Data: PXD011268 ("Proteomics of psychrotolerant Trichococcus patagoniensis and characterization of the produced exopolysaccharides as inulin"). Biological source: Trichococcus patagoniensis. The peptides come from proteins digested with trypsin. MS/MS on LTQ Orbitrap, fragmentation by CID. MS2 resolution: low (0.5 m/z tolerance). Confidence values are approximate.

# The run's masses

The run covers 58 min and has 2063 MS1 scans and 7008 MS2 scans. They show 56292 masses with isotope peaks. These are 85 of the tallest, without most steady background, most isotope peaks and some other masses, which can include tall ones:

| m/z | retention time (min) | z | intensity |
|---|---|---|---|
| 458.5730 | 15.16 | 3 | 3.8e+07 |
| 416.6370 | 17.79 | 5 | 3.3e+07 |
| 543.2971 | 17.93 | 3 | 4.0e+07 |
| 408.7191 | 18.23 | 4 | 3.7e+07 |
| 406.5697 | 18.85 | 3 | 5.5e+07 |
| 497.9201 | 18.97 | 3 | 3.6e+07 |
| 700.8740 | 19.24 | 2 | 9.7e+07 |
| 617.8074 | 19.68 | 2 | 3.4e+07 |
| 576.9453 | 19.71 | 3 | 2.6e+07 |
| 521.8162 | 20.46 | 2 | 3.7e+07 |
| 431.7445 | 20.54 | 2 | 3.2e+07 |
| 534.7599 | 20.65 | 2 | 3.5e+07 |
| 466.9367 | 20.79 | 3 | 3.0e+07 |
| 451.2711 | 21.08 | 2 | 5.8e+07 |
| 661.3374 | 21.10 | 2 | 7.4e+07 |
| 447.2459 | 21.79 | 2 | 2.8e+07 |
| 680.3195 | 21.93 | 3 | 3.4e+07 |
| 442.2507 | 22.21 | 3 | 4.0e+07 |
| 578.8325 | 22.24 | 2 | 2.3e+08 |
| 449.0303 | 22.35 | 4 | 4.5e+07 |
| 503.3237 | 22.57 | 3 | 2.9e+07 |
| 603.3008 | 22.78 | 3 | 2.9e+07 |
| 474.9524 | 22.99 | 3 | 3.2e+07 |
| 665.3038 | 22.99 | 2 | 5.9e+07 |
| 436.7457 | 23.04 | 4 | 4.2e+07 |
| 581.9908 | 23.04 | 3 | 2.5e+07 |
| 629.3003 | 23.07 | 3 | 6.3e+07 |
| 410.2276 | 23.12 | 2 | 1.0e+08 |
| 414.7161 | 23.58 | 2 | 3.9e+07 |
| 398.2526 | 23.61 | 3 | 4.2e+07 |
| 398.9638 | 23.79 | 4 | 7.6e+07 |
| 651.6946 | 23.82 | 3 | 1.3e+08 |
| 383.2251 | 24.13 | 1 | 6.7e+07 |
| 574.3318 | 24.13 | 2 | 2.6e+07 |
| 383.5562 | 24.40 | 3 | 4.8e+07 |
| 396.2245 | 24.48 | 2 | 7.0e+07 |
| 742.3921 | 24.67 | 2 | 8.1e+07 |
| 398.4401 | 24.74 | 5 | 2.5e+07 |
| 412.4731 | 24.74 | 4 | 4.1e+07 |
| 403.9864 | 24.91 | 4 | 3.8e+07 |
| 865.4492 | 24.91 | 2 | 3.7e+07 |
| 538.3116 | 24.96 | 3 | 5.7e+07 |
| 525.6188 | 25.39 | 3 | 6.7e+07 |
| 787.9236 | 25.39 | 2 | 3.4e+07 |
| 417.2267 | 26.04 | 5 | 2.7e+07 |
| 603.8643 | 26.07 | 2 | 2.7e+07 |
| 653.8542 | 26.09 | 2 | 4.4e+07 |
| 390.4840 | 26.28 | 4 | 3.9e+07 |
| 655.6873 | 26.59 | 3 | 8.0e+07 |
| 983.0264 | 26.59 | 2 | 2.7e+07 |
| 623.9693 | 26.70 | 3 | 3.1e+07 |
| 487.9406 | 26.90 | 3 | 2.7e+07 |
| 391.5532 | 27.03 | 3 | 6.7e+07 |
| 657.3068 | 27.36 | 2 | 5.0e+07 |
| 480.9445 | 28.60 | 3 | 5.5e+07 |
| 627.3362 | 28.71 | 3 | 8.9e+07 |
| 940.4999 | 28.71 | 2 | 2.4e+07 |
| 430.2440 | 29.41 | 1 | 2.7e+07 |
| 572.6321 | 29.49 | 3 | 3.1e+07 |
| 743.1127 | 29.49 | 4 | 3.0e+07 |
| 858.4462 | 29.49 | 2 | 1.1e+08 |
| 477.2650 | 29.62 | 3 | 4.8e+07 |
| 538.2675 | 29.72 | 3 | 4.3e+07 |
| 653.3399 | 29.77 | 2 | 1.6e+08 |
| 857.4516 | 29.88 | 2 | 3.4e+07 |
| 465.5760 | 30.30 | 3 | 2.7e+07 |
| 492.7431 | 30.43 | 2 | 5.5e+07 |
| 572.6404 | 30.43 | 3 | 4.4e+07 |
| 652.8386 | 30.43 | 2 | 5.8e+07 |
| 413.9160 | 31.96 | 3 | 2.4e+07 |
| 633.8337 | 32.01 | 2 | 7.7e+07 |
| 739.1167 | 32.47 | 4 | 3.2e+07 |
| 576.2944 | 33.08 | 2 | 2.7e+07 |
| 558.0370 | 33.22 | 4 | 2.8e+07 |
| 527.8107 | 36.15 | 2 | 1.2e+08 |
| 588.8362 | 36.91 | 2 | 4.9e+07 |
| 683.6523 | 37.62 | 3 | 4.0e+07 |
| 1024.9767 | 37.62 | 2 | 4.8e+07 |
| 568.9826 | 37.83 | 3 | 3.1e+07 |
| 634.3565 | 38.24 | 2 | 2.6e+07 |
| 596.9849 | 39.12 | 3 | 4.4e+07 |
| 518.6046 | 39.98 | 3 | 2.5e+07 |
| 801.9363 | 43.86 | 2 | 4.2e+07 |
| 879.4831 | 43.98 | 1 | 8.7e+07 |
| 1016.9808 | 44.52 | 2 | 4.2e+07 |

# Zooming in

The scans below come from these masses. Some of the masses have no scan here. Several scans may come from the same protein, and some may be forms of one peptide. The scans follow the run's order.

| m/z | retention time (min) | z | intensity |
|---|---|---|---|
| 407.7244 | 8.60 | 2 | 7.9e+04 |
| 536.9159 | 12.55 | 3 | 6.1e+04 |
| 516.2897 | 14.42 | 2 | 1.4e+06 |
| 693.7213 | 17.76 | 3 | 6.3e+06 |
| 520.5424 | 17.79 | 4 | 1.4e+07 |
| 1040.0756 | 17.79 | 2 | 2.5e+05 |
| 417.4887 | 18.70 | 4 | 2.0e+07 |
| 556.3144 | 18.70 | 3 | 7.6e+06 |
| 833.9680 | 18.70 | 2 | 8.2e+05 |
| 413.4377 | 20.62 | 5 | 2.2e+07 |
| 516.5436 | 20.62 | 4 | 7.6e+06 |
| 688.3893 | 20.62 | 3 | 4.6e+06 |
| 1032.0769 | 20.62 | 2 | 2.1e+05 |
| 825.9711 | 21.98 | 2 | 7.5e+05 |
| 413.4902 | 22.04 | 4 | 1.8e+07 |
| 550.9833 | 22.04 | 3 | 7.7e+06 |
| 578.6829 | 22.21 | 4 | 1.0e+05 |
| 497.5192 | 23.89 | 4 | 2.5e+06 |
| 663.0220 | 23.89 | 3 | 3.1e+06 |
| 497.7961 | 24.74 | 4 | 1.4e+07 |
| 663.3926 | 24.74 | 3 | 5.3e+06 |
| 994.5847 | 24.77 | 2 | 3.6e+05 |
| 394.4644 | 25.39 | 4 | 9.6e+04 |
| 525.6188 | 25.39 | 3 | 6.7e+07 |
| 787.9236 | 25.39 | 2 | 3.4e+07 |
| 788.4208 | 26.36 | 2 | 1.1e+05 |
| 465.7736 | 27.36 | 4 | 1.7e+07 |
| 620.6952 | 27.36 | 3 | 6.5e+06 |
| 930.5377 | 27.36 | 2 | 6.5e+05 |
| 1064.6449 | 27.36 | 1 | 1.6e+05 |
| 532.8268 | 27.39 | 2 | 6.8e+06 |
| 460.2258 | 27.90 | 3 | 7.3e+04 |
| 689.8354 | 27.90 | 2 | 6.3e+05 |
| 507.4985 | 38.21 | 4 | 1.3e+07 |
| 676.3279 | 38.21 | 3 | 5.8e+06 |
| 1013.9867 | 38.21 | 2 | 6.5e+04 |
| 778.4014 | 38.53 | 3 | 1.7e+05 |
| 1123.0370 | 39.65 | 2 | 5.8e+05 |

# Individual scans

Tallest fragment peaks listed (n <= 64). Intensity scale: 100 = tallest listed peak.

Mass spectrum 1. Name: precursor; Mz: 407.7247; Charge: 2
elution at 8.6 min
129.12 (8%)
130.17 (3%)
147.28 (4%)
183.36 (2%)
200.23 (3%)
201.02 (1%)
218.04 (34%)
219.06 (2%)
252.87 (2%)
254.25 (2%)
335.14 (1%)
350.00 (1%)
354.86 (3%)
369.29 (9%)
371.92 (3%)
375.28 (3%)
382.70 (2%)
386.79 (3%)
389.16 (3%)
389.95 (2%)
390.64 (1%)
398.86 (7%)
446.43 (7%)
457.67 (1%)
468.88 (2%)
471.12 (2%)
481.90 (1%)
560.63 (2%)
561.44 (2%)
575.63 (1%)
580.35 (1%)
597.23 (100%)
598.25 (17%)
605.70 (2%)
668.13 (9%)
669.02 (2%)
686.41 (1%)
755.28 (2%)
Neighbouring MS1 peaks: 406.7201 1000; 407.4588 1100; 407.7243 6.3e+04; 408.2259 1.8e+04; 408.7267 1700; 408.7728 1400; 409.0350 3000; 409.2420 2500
Hits:
#1 RPDLDAK (0.95)
Identified fragments:
147.28,y1
218.04,y2
446.43,y4
561.44,y5
254.25,b2
369.29,b3
597.23,b5
668.13,b6
200.23,y2-H2O
129.12,a1 or y1-H2O
398.86,parent-H2O^2
598.25,b5 isotope
669.02,b6 isotope

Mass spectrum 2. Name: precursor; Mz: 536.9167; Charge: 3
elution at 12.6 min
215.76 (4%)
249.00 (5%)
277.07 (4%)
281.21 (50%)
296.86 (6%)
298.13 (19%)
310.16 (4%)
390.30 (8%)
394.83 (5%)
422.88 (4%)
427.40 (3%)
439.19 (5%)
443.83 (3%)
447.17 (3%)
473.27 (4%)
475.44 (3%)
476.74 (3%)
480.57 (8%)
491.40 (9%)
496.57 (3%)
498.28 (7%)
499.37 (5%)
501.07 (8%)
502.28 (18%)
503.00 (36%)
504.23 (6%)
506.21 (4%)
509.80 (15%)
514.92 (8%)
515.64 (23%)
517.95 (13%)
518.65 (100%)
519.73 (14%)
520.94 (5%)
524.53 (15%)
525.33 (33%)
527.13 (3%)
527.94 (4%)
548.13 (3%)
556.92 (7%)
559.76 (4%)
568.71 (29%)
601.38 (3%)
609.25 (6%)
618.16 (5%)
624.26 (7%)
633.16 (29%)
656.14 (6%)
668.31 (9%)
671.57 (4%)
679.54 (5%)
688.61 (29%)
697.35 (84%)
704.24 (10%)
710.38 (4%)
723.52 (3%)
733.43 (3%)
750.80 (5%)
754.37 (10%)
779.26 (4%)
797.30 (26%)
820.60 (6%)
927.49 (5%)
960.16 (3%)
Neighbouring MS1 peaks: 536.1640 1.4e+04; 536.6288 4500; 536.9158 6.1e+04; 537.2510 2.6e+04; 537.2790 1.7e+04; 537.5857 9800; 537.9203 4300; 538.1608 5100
Hits:
#1 TNQEAM[+15.9949]LTM[+15.9949]SHVSK (0.99)
Identified fragments:
704.24,y6
568.71,y10^2
633.16,y11^2
697.35,y12^2
754.37,y13^2
473.27,b4
517.95,b9-H2O^2
688.61,b12^2 or y12-H2O^2

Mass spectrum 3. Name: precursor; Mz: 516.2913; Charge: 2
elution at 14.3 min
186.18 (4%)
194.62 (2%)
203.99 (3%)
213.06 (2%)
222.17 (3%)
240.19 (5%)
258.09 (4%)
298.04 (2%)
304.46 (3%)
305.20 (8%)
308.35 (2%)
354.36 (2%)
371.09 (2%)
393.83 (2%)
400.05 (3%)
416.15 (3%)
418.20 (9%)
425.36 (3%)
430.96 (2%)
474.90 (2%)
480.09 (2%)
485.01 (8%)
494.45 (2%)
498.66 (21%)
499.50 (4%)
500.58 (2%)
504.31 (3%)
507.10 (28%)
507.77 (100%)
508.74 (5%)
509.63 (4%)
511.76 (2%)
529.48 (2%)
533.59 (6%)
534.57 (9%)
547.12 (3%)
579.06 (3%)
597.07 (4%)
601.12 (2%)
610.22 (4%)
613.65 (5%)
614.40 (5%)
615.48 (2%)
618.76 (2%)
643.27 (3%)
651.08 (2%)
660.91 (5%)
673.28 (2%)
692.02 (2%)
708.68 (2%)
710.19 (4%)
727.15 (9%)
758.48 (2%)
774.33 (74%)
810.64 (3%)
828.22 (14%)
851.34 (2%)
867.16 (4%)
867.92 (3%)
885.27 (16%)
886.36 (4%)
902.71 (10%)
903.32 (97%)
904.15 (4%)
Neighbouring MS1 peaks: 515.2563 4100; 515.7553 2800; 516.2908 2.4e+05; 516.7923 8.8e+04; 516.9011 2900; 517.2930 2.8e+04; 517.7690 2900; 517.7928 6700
Hits:
#1 KELNELTGK (0.99)
Identified fragments:
203.99,y2
305.20,y3
418.20,y4
547.12,y5
774.33,y7
903.32,y8
258.09,b2
371.09,b3
485.01,b4
727.15,b6
828.22,b7
885.27,b8
400.05,y4-H2O
643.27,y6-H2O
597.07,b5-NH3
710.19,b6-NH3
507.10,parent-H2O^2
904.15,y8 isotope

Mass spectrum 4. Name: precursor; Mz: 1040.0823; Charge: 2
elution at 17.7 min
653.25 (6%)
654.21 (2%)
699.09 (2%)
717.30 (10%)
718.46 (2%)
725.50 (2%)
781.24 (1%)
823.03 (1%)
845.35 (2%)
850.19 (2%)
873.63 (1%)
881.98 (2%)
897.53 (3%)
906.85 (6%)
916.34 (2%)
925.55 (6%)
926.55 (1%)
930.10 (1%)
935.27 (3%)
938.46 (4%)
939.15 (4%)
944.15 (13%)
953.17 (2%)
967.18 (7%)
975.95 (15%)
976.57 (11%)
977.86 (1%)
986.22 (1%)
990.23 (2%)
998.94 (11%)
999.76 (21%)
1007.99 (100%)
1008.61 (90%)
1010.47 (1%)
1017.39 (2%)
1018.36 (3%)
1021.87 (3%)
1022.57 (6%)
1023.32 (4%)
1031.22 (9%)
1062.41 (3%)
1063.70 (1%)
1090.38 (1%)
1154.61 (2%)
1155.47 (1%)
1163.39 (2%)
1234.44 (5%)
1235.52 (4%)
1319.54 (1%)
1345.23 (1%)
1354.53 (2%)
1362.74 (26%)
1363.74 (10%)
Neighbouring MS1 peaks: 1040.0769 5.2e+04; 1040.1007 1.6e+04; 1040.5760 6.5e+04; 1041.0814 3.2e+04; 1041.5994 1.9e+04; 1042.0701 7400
Hits:
#1 AANRVNVSIHTAKPGM[+15.9949]VIGK (0.90)
Identified fragments:
717.30,y7
845.35,y8
1354.53,y13
725.50,b7
925.55,b9
1062.41,b10
1234.44,b12
1362.74,b13
897.53,a9
1031.22,parent-H2O^2
718.46,y7 isotope
926.55,b9 isotope
1235.52,b12 isotope
1363.74,b13 isotope

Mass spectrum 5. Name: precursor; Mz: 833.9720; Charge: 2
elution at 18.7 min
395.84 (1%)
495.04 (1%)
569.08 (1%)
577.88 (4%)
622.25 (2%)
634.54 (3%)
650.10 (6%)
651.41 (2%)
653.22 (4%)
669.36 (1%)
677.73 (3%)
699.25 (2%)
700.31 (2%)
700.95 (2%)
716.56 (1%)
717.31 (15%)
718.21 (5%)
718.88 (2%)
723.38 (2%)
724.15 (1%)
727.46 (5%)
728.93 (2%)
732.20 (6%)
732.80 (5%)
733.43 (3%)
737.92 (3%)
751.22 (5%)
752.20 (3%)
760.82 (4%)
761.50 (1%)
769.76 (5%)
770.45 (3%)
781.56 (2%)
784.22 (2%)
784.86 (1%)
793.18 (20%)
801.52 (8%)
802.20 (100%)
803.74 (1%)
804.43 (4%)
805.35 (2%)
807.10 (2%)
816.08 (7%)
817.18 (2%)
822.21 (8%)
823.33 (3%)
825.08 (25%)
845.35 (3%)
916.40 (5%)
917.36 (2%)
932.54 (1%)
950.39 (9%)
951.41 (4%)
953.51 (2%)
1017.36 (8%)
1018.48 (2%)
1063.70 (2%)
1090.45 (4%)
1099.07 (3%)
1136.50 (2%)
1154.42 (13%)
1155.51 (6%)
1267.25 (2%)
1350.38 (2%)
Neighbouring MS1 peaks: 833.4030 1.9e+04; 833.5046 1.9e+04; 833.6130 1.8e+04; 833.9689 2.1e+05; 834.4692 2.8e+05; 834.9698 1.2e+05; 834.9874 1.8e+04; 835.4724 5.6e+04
Relative to scan 4, this peptide measures about 412.22 Da lighter. The peaks in common include that scan's y7 and y8. Moved by the same mass: that scan's b10 to 650.10 (b6 here), b12 to 822.21 (b8 here), b13 to 950.39 (b9 here).
Hits:
#1 VNVSIHTAKPGM[+15.9949]VIGK (0.99)
Identified fragments:
717.31,y7
845.35,y8
916.40,y9
1017.36,y10
1154.42,y11
577.88,y11^2
677.73,y13^2
727.46,y14^2
650.10,b6
751.22,b7
822.21,b8
950.39,b9
1136.50,y11-H2O
825.08,parent-H2O^2
718.21,y7 isotope
752.20,b7 isotope
823.33,b8 isotope
917.36,y9 isotope
951.41,b9 isotope
1018.48,y10 isotope
1155.51,y11 isotope

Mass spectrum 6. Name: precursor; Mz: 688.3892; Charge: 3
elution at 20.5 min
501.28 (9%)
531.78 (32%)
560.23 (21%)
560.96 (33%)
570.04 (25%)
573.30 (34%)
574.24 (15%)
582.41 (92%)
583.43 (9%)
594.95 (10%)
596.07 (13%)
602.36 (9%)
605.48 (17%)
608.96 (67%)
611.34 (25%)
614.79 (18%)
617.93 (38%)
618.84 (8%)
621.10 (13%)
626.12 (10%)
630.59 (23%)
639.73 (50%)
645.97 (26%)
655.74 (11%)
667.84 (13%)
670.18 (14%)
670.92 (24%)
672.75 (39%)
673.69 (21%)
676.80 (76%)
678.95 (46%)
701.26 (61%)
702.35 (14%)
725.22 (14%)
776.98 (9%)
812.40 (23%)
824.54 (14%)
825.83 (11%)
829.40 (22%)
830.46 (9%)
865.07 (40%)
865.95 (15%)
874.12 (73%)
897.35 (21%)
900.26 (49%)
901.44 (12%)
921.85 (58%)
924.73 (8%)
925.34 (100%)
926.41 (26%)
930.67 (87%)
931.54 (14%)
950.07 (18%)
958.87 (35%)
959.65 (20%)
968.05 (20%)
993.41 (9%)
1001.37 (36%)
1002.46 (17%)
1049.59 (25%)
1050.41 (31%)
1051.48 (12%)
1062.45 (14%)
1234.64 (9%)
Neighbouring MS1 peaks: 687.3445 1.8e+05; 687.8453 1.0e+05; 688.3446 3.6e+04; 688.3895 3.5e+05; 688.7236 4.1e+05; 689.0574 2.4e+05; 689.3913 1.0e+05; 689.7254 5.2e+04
Relative to scan 4, this peptide measures about 16.00 Da lighter. Shared peaks include scan 4's b7, b9, b10 and b12. Shifted by that mass: that scan's y7 to 701.26, y8 to 829.40.
Hits:
#1 AANRVNVSIHTAKPGMVIGK (0.99)
Identified fragments:
701.26,y7
829.40,y8
900.26,y9
1001.37,y10
501.28,y10^2
570.04,y11^2
670.18,y13^2
825.83,y16^2
725.22,b7
925.34,b9
1062.45,b10
531.78,b10^2
582.41,b11^2
1234.64,b12
617.93,b12^2
824.54,b16^2
874.12,b17^2
930.67,b18^2
958.87,b19^2
639.73,b19^3
626.12,b6 or y12^2
812.40,b8 or y8-NH3
702.35,y7 isotope
830.46,y8 isotope
901.44,y9 isotope
926.41,b9 isotope
1002.46,y10 isotope

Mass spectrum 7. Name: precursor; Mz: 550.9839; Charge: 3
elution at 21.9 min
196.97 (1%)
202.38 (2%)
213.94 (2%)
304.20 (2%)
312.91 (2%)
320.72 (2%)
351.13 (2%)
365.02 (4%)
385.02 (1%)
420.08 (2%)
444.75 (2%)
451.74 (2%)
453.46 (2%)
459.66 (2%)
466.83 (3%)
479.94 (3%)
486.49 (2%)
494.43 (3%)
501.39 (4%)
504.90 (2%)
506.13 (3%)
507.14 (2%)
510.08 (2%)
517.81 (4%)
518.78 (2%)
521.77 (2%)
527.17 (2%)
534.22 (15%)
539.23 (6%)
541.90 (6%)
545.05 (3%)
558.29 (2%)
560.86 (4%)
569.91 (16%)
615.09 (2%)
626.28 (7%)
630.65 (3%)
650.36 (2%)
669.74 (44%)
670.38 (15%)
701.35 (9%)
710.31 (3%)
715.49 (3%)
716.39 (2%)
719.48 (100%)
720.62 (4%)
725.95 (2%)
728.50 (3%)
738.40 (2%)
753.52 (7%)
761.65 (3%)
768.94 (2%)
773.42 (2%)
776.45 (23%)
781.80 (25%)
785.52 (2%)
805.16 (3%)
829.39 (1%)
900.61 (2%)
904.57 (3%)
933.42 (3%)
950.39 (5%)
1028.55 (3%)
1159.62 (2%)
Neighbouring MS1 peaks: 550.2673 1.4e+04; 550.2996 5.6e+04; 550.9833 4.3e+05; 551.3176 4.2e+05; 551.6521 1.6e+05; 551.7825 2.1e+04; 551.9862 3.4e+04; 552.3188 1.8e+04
Against scan 5, the neutral mass is about 16.00 Da lighter. Recurring here: scan 5's b9. Shifted by that mass, divided by the ion's charge: that scan's y7 to 701.35, y11^2 to 569.91, y13^2 to 669.74, y14^2 to 719.48.
Hits:
#1 VNVSIHTAKPGMVIGK (0.99)
Identified fragments:
701.35,y7
501.39,y10^2
569.91,y11^2
626.28,y12^2
669.74,y13^2
719.48,y14^2
776.45,y15^2
213.94,b2
950.39,b9
560.86,y11-H2O^2
466.83,b9-H2O^2
715.49,b14-H2O^2

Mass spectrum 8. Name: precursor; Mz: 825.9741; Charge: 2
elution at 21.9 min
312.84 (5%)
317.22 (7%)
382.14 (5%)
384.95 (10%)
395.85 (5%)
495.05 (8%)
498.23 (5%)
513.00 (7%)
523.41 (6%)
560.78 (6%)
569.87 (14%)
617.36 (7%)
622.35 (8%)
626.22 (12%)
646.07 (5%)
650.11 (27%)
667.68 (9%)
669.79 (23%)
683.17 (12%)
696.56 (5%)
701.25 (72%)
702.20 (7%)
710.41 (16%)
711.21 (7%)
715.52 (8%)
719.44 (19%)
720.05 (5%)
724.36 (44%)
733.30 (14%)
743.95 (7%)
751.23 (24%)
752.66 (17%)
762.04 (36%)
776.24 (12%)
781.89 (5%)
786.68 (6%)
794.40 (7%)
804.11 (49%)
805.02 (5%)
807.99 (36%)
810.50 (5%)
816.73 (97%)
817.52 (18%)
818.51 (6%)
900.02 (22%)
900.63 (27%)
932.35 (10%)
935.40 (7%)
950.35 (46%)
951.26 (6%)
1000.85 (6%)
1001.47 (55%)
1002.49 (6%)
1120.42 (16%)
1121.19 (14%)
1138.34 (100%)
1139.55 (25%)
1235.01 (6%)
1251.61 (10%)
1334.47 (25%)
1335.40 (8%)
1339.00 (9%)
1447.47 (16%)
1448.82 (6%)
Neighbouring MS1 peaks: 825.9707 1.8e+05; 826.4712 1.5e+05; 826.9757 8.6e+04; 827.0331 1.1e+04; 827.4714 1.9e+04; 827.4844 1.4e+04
The same neutral mass as scan 7, in a different charge state and at about the same time. Recurring here: that scan's b9, y7, y11^2, y12^2, y13^2, y14^2 and y15^2.
Hits:
#1 VNVSIHTAKPGMVIGK (0.99)
Identified fragments:
317.22,y3
701.25,y7
1001.47,y10
1138.34,y11
569.87,y11^2
1251.61,y12
626.22,y12^2
669.79,y13^2
719.44,y14^2
776.24,y15^2
312.84,b3
513.00,b5
650.11,b6
751.23,b7
950.35,b9
1334.47,b13
667.68,b13^2
1447.47,b14
724.36,b14^2
752.66,b15^2
683.17,y7-H2O
1120.42,y11-H2O
560.78,y11-H2O^2
710.41,y14-H2O^2
382.14,b4-H2O
495.05,b5-H2O
733.30,b7-H2O
932.35,b9-H2O
622.35,a6
794.40,a8
816.73,parent-H2O^2
702.20,y7 isotope
951.26,b9 isotope
1002.49,y10 isotope
1335.40,b13 isotope

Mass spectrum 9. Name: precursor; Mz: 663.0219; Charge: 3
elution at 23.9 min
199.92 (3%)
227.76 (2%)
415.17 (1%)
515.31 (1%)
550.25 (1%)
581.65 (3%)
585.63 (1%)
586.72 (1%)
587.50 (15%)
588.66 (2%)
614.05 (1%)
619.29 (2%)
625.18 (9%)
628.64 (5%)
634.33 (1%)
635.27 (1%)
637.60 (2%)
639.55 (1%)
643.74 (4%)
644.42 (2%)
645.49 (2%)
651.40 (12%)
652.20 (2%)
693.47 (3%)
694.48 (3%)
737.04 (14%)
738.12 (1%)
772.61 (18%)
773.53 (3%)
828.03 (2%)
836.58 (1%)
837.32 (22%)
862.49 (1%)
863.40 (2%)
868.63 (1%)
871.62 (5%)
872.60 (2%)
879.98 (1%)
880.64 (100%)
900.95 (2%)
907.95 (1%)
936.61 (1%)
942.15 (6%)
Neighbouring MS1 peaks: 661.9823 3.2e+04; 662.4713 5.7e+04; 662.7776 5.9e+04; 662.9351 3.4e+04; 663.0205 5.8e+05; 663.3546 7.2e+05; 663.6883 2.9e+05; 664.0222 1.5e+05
Hits:
#1 NLSEASVSKIEIERAANR (0.99)
Identified fragments:
643.74,y11^2
693.47,y12^2
737.04,y13^2
772.61,y14^2
837.32,y15^2
880.64,y16^2
625.18,y17^3
871.62,y16-H2O^2
587.50,y5 or y16^3

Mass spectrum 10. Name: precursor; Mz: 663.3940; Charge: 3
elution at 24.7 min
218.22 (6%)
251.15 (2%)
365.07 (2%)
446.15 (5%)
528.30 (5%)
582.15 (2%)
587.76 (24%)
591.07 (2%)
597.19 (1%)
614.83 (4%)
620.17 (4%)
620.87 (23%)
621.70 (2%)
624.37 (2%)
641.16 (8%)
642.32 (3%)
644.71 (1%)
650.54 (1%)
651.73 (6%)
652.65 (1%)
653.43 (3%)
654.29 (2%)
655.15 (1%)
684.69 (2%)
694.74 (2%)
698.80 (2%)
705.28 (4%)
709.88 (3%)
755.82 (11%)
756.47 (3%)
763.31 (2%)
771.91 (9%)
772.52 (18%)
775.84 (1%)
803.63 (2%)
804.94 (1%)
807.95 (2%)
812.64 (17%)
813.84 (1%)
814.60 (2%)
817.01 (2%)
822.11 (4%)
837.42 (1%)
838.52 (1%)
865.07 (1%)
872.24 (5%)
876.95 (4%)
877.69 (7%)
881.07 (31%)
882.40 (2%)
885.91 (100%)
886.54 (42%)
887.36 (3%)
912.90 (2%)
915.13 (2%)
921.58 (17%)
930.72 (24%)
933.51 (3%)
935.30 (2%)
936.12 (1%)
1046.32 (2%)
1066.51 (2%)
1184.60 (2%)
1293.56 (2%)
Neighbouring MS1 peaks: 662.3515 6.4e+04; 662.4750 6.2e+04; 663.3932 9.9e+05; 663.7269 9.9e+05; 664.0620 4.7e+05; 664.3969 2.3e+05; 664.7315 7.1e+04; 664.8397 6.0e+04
Hits:
#1 KVHINIVEIKRPDLDAK (0.99)
Identified fragments:
218.22,y2
446.15,y4
528.30,y9^2
755.82,y13^2
812.64,y14^2
881.07,y15^2
930.72,y16^2
620.87,y16^3
705.28,b6
933.51,b8
771.91,b13^2
885.91,b15^2
641.16,y6-NH3
803.63,y14-H2O^2
876.95,b15-H2O^2
587.76,b10^2 or y15^3
921.58,b16^2 or y16-H2O^2

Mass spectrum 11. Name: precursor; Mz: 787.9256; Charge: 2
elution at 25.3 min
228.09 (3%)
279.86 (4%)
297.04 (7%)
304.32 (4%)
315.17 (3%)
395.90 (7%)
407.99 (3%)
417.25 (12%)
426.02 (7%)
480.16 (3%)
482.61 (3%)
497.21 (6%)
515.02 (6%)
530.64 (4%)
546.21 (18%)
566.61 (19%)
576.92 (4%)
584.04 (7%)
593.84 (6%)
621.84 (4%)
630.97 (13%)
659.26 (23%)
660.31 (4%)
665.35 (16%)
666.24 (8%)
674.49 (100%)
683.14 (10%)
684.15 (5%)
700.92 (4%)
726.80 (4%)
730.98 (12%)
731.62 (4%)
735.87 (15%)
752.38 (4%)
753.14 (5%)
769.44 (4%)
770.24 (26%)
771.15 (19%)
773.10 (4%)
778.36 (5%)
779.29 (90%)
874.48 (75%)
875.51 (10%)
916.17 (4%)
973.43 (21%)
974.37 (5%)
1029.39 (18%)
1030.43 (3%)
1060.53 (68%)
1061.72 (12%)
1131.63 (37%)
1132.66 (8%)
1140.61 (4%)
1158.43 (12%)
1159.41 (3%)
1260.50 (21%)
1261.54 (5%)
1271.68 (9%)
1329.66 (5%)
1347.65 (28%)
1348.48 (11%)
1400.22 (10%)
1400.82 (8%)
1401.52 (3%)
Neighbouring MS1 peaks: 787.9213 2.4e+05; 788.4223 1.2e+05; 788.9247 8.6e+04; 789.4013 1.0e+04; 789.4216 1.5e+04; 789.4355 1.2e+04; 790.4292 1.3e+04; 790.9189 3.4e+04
Compared with scan 9, this peptide measures about 412.21 Da lighter. Shifted by that mass, divided by the ion's charge: scan 9's y13^2 to 530.64 (y9^2 here), y14^2 to 566.61 (y10^2 here), y15^2 to 630.97 (y11^2 here), y16^2 to 674.49 (y12^2 here).
Hits:
#1 NLSEASVSKIEIER (0.99)
Identified fragments:
304.32,y2
417.25,y3
546.21,y4
659.26,y5
874.48,y7
973.43,y8
1060.53,y9
530.64,y9^2
1131.63,y10
566.61,y10^2
1260.50,y11
630.97,y11^2
1347.65,y12
674.49,y12^2
730.98,y13^2
228.09,b2
315.17,b3
1029.39,b10
1158.43,b11
1271.68,b12
1400.82,b13
769.44,y6-H2O
1329.66,y12-H2O
665.35,y12-H2O^2
297.04,b3-H2O
426.02,b4-H2O
497.21,b5-H2O
683.14,b7-H2O
1140.61,b11-H2O
770.24,b8-H2O or y6-NH3
660.31,y5 isotope
875.51,y7 isotope
974.37,y8 isotope
1030.43,b10 isotope
1061.72,y9 isotope
1132.66,y10 isotope
1159.41,b11 isotope
1261.54,y11 isotope
1348.48,y12 isotope

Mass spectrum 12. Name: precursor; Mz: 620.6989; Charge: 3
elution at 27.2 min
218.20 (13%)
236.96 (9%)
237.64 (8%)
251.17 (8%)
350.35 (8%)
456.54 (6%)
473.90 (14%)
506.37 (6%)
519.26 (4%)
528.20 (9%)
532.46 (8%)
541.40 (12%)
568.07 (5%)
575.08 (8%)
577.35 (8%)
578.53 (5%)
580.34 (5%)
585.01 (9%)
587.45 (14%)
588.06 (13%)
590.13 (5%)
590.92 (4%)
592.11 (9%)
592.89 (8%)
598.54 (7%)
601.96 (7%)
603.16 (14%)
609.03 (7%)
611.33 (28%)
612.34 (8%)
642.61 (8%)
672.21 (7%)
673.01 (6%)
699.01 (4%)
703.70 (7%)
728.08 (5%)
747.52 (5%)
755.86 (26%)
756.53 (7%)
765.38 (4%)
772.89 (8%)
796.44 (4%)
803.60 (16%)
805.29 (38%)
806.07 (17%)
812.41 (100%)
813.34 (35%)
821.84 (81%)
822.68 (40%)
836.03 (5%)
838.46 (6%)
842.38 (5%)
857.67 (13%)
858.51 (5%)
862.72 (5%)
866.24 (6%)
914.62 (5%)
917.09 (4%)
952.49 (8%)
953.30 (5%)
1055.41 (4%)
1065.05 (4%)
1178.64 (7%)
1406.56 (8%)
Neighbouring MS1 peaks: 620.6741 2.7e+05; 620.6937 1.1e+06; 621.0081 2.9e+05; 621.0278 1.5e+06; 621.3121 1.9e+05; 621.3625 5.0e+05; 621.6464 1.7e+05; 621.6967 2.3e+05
Against scan 10, the neutral mass is about 128.09 Da lighter. Recurring here: scan 10's y2, y9^2 and y14^2. Shifted by that mass, divided by the ion's charge: that scan's b6 to 577.35 (b5 here), b8 to 805.29 (b7 here), b15^2 to 821.84 (b14^2 here).
Hits:
#1 VHINIVEIKRPDLDAK (0.99)
Identified fragments:
218.20,y2
1055.41,y9
528.20,y9^2
812.41,y14^2
236.96,b2
577.35,b5
805.29,b7
601.96,b10^2
821.84,b14^2
857.67,b15^2
796.44,y7-H2O
803.60,y14-H2O^2

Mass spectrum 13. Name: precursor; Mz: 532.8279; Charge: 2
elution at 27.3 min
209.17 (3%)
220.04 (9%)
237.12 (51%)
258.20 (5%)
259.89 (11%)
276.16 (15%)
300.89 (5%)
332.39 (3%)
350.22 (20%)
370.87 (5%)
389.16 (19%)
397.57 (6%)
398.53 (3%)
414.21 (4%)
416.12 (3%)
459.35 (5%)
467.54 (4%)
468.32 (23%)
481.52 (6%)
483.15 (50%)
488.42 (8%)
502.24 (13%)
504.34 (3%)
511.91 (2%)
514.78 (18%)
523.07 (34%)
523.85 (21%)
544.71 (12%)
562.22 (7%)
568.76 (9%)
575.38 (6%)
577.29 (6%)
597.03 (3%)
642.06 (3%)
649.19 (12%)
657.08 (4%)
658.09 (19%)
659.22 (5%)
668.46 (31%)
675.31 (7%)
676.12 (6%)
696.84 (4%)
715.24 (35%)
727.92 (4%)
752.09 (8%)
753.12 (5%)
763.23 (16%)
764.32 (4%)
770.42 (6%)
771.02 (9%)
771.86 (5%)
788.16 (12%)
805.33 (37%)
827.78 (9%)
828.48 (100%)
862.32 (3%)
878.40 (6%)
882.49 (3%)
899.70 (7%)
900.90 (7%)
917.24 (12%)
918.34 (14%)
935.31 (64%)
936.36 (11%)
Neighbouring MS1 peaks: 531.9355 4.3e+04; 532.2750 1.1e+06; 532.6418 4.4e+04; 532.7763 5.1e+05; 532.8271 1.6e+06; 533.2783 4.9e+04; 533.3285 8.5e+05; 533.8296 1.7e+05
Compared with scan 12, this peptide measures about 795.43 Da lighter. Shared peaks include that scan's b2, b5 and b7. Shifted by that mass: scan 12's y9 to 259.89 (y2 here).
Hits:
#1 VHINIVEIK (0.99)
Identified fragments:
259.89,y2
389.16,y3
488.42,y4
715.24,y6
828.48,y7
483.15,y8^2
237.12,b2
350.22,b3
577.29,b5
805.33,b7
918.34,b8
209.17,a2

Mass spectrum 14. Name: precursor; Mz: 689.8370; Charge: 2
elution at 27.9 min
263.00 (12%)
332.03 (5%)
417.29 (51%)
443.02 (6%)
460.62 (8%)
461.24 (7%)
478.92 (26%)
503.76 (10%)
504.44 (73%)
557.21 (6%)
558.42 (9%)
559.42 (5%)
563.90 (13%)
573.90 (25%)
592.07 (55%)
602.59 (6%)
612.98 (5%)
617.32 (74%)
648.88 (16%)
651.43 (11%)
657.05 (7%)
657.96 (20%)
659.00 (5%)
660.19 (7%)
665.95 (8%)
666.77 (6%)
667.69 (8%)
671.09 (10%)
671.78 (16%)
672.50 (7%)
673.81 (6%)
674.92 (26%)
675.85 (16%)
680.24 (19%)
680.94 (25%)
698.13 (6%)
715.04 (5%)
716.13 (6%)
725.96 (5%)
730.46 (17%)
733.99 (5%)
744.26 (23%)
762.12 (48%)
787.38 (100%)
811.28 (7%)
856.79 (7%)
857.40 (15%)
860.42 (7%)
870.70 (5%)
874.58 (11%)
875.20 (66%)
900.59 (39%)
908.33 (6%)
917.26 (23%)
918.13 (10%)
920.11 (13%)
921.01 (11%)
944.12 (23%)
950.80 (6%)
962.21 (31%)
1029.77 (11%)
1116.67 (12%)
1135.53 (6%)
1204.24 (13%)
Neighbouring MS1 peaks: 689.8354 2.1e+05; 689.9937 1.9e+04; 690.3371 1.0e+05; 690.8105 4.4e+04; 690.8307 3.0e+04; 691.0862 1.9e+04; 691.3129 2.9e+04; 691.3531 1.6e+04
Hits:
#1 M[+15.9949]DSEIGLLSGGQR (0.99)
Identified fragments:
417.29,y4
504.44,y5
617.32,y6
730.46,y7
787.38,y8
900.59,y9
1116.67,y11
263.00,b2
478.92,b4
592.07,b5
648.88,b6
762.12,b7
875.20,b8
962.21,b9
1204.24,b12
332.03,b3-H2O
573.90,b5-H2O
744.26,b7-H2O
857.40,b8-H2O
680.94,parent-H2O^2

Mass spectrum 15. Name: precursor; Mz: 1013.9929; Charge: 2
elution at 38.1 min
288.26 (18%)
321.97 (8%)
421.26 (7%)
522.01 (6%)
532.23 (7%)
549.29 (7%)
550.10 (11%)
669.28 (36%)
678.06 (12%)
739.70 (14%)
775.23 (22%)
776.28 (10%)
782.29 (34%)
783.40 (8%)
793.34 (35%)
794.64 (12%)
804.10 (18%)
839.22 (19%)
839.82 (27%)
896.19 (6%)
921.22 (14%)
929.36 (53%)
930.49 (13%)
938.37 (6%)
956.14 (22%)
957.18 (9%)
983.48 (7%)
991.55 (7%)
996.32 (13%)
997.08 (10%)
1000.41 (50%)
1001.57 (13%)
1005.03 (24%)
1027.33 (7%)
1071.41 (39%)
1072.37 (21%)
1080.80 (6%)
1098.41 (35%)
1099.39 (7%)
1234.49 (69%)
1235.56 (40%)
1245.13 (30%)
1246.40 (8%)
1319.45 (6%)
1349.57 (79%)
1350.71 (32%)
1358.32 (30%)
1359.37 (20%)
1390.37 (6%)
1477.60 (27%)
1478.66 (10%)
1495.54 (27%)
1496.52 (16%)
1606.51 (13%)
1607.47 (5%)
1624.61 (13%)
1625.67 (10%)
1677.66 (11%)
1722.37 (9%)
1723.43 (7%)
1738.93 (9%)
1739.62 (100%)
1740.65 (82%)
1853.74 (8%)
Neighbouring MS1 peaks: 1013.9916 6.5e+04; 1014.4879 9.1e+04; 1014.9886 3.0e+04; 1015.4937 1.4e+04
Hits:
#1 WYAEKDYAAFLHEDLR (0.99)
Identified fragments:
288.26,y2
669.28,y5
782.29,y6
929.36,y7
1000.41,y8
1071.41,y9
1234.49,y10
1349.57,y11
1477.60,y12
1677.66,y14
839.82,y14^2
921.22,y15^2
421.26,b3
550.10,b4
678.06,b5
793.34,b6
956.14,b7
1027.33,b8
1098.41,b9
1495.54,b12
1624.61,b13
1739.62,b14
983.48,y8-NH3
775.23,b6-H2O
938.37,b7-H2O
321.97,a2
522.01,a4
1606.51,b13-H2O or y13
1005.03,parent-H2O^2
783.40,y6 isotope
930.49,y7 isotope
957.18,b7 isotope
1001.57,y8 isotope
1072.37,y9 isotope
1099.39,b9 isotope
1235.56,y10 isotope
1350.71,y11 isotope
1478.66,y12 isotope
1496.52,b12 isotope
1625.67,b13 isotope
1740.65,b14 isotope

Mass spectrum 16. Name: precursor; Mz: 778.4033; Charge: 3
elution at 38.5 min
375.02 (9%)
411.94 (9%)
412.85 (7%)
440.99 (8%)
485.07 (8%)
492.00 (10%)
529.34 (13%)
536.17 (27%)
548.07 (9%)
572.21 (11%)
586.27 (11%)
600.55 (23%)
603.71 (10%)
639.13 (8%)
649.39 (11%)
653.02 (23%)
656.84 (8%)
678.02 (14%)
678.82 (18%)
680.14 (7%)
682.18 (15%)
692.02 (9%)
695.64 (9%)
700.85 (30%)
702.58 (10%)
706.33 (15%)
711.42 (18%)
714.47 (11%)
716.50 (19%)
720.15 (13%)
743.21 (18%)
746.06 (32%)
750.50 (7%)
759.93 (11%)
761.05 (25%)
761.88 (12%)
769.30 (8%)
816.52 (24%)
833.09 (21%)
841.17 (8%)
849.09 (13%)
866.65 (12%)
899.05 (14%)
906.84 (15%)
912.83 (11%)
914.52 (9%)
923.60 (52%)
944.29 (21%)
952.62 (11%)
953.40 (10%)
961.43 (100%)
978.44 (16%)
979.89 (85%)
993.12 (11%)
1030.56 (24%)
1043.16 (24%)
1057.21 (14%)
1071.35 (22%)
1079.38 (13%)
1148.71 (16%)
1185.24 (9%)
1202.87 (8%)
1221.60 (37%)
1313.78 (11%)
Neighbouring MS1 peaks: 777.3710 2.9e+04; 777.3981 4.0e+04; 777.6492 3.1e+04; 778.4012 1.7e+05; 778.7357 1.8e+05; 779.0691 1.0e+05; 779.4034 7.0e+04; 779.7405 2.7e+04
Hits:
#1 TFYPGSPNQVNALQDVNLTVR (0.90)
Identified fragments:
375.02,y3
944.29,y8
529.34,y9^2
841.17,y15^2
912.83,y17^2
961.43,y18^2
1043.16,y19^2
411.94,b3
653.02,b6
639.13,b12^2
923.60,b17^2
979.89,b18^2
1030.56,b19^2
548.07,b5-H2O

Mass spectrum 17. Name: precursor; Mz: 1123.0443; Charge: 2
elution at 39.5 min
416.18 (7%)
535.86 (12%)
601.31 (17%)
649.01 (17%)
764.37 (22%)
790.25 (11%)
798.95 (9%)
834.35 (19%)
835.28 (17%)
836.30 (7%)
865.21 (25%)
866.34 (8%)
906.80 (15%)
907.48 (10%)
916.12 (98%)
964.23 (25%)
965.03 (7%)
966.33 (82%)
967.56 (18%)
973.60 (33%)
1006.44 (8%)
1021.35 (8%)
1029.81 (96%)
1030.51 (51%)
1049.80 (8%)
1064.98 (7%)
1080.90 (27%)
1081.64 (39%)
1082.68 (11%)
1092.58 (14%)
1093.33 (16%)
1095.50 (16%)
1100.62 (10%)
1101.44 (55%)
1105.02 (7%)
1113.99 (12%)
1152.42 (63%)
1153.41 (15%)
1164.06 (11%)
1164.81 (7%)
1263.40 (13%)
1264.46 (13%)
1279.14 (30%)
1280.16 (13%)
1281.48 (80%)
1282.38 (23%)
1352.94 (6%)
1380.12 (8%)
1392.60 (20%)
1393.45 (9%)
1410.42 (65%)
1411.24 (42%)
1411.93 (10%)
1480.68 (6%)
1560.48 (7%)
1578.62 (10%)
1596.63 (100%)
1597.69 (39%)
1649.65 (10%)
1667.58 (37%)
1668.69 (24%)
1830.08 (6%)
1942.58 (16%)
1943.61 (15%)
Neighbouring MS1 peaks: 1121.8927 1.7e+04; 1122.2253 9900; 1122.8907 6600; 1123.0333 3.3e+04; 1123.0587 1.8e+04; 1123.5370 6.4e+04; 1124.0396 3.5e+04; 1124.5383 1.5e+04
Hits:
#1 ADIDYAWEEADTTYGKLGVK (0.99)
Identified fragments:
416.18,y4
601.31,y6
764.37,y7
865.21,y8
966.33,y9
1081.64,y10
1152.42,y11
1281.48,y12
1410.42,y13
1596.63,y14
798.95,y14^2
1667.58,y15
834.35,y15^2
916.12,y16^2
973.60,y17^2
1029.81,y18^2
649.01,b6
964.23,b8
1093.33,b9
1164.06,b10
1279.14,b11
1942.58,b17
1049.80,b19^2
1263.40,y12-H2O
1264.46,y12-NH3
1392.60,y13-H2O
1578.62,y14-H2O
1649.65,y15-H2O
1113.99,parent-H2O^2
866.34,y8 isotope
1082.68,y10 isotope
1153.41,y11 isotope
1280.16,b11 isotope
1282.38,y12 isotope
1393.45,y13-H2O isotope
1411.24,y13 isotope
1597.69,y14 isotope
1668.69,y15 isotope
1943.61,b17 isotope

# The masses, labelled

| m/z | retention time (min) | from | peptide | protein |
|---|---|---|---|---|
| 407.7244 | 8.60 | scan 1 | RPDLDAK | rpsC |
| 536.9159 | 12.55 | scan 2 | TNQEAM[+15.9949]LTM[+15.9949]SHVSK | Putative ABC transport system ATP-binding protein (A0A2T5IL53) |
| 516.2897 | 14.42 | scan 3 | KELNELTGK | rpsC |
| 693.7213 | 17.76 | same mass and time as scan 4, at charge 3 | AANRVNVSIHTAKPGM[+15.9949]VIGK | rpsC |
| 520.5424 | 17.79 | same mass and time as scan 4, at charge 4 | AANRVNVSIHTAKPGM[+15.9949]VIGK | rpsC |
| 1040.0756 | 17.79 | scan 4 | AANRVNVSIHTAKPGM[+15.9949]VIGK | rpsC |
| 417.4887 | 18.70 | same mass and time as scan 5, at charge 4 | VNVSIHTAKPGM[+15.9949]VIGK | rpsC |
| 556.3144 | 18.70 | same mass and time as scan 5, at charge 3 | VNVSIHTAKPGM[+15.9949]VIGK | rpsC |
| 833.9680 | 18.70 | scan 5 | VNVSIHTAKPGM[+15.9949]VIGK | rpsC |
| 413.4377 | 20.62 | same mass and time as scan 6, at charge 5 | AANRVNVSIHTAKPGMVIGK | rpsC |
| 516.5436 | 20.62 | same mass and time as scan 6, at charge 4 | AANRVNVSIHTAKPGMVIGK | rpsC |
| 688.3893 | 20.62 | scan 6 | AANRVNVSIHTAKPGMVIGK | rpsC |
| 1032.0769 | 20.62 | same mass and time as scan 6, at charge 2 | AANRVNVSIHTAKPGMVIGK | rpsC |
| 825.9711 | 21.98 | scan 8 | VNVSIHTAKPGMVIGK | rpsC |
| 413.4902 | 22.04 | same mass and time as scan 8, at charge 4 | VNVSIHTAKPGMVIGK | rpsC |
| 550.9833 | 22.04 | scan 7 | VNVSIHTAKPGMVIGK | rpsC |
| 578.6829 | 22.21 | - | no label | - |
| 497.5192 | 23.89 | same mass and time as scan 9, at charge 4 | NLSEASVSKIEIERAANR | rpsC |
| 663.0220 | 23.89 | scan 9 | NLSEASVSKIEIERAANR | rpsC |
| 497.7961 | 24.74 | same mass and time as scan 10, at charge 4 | KVHINIVEIKRPDLDAK | rpsC |
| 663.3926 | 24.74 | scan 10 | KVHINIVEIKRPDLDAK | rpsC |
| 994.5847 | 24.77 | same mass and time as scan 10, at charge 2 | KVHINIVEIKRPDLDAK | rpsC |
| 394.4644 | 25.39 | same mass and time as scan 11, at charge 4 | NLSEASVSKIEIER | rpsC |
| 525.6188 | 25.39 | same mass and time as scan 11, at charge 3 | NLSEASVSKIEIER | rpsC |
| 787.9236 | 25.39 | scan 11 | NLSEASVSKIEIER | rpsC |
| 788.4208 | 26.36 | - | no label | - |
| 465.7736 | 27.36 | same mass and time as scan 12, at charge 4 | VHINIVEIKRPDLDAK | rpsC |
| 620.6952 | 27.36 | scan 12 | VHINIVEIKRPDLDAK | rpsC |
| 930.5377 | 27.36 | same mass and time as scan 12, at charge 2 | VHINIVEIKRPDLDAK | rpsC |
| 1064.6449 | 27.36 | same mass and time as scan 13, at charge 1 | VHINIVEIK | rpsC |
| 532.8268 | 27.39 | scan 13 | VHINIVEIK | rpsC |
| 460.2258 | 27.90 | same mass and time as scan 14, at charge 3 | M[+15.9949]DSEIGLLSGGQR | Putative ABC transport system ATP-binding protein (A0A2T5IL53) |
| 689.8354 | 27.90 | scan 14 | M[+15.9949]DSEIGLLSGGQR | Putative ABC transport system ATP-binding protein (A0A2T5IL53) |
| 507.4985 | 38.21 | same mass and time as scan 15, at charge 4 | WYAEKDYAAFLHEDLR | rpsC |
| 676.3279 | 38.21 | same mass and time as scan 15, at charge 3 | WYAEKDYAAFLHEDLR | rpsC |
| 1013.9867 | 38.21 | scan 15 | WYAEKDYAAFLHEDLR | rpsC |
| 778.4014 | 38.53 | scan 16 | TFYPGSPNQVNALQDVNLTVR | Putative ABC transport system ATP-binding protein (A0A2T5IL53) |
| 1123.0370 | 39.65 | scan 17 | ADIDYAWEEADTTYGKLGVK | rpsC |

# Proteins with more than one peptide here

- Scans 1, 3, 4, 5, 6, 7, 8, 9, 10, 11, 12, 13, 15 and 17: 11 peptides of Small ribosomal subunit protein uS3 (rpsC, A0A2T5IP89). These scans cover residues 22-37, 45-78, 88-113 and 179-198 of its 218 residues.
- Scans 2, 14 and 16: 3 peptides of Putative ABC transport system ATP-binding protein (C8U37_108101, A0A2T5IL53). These scans cover residues 2-36 and 148-160 of its 264 residues.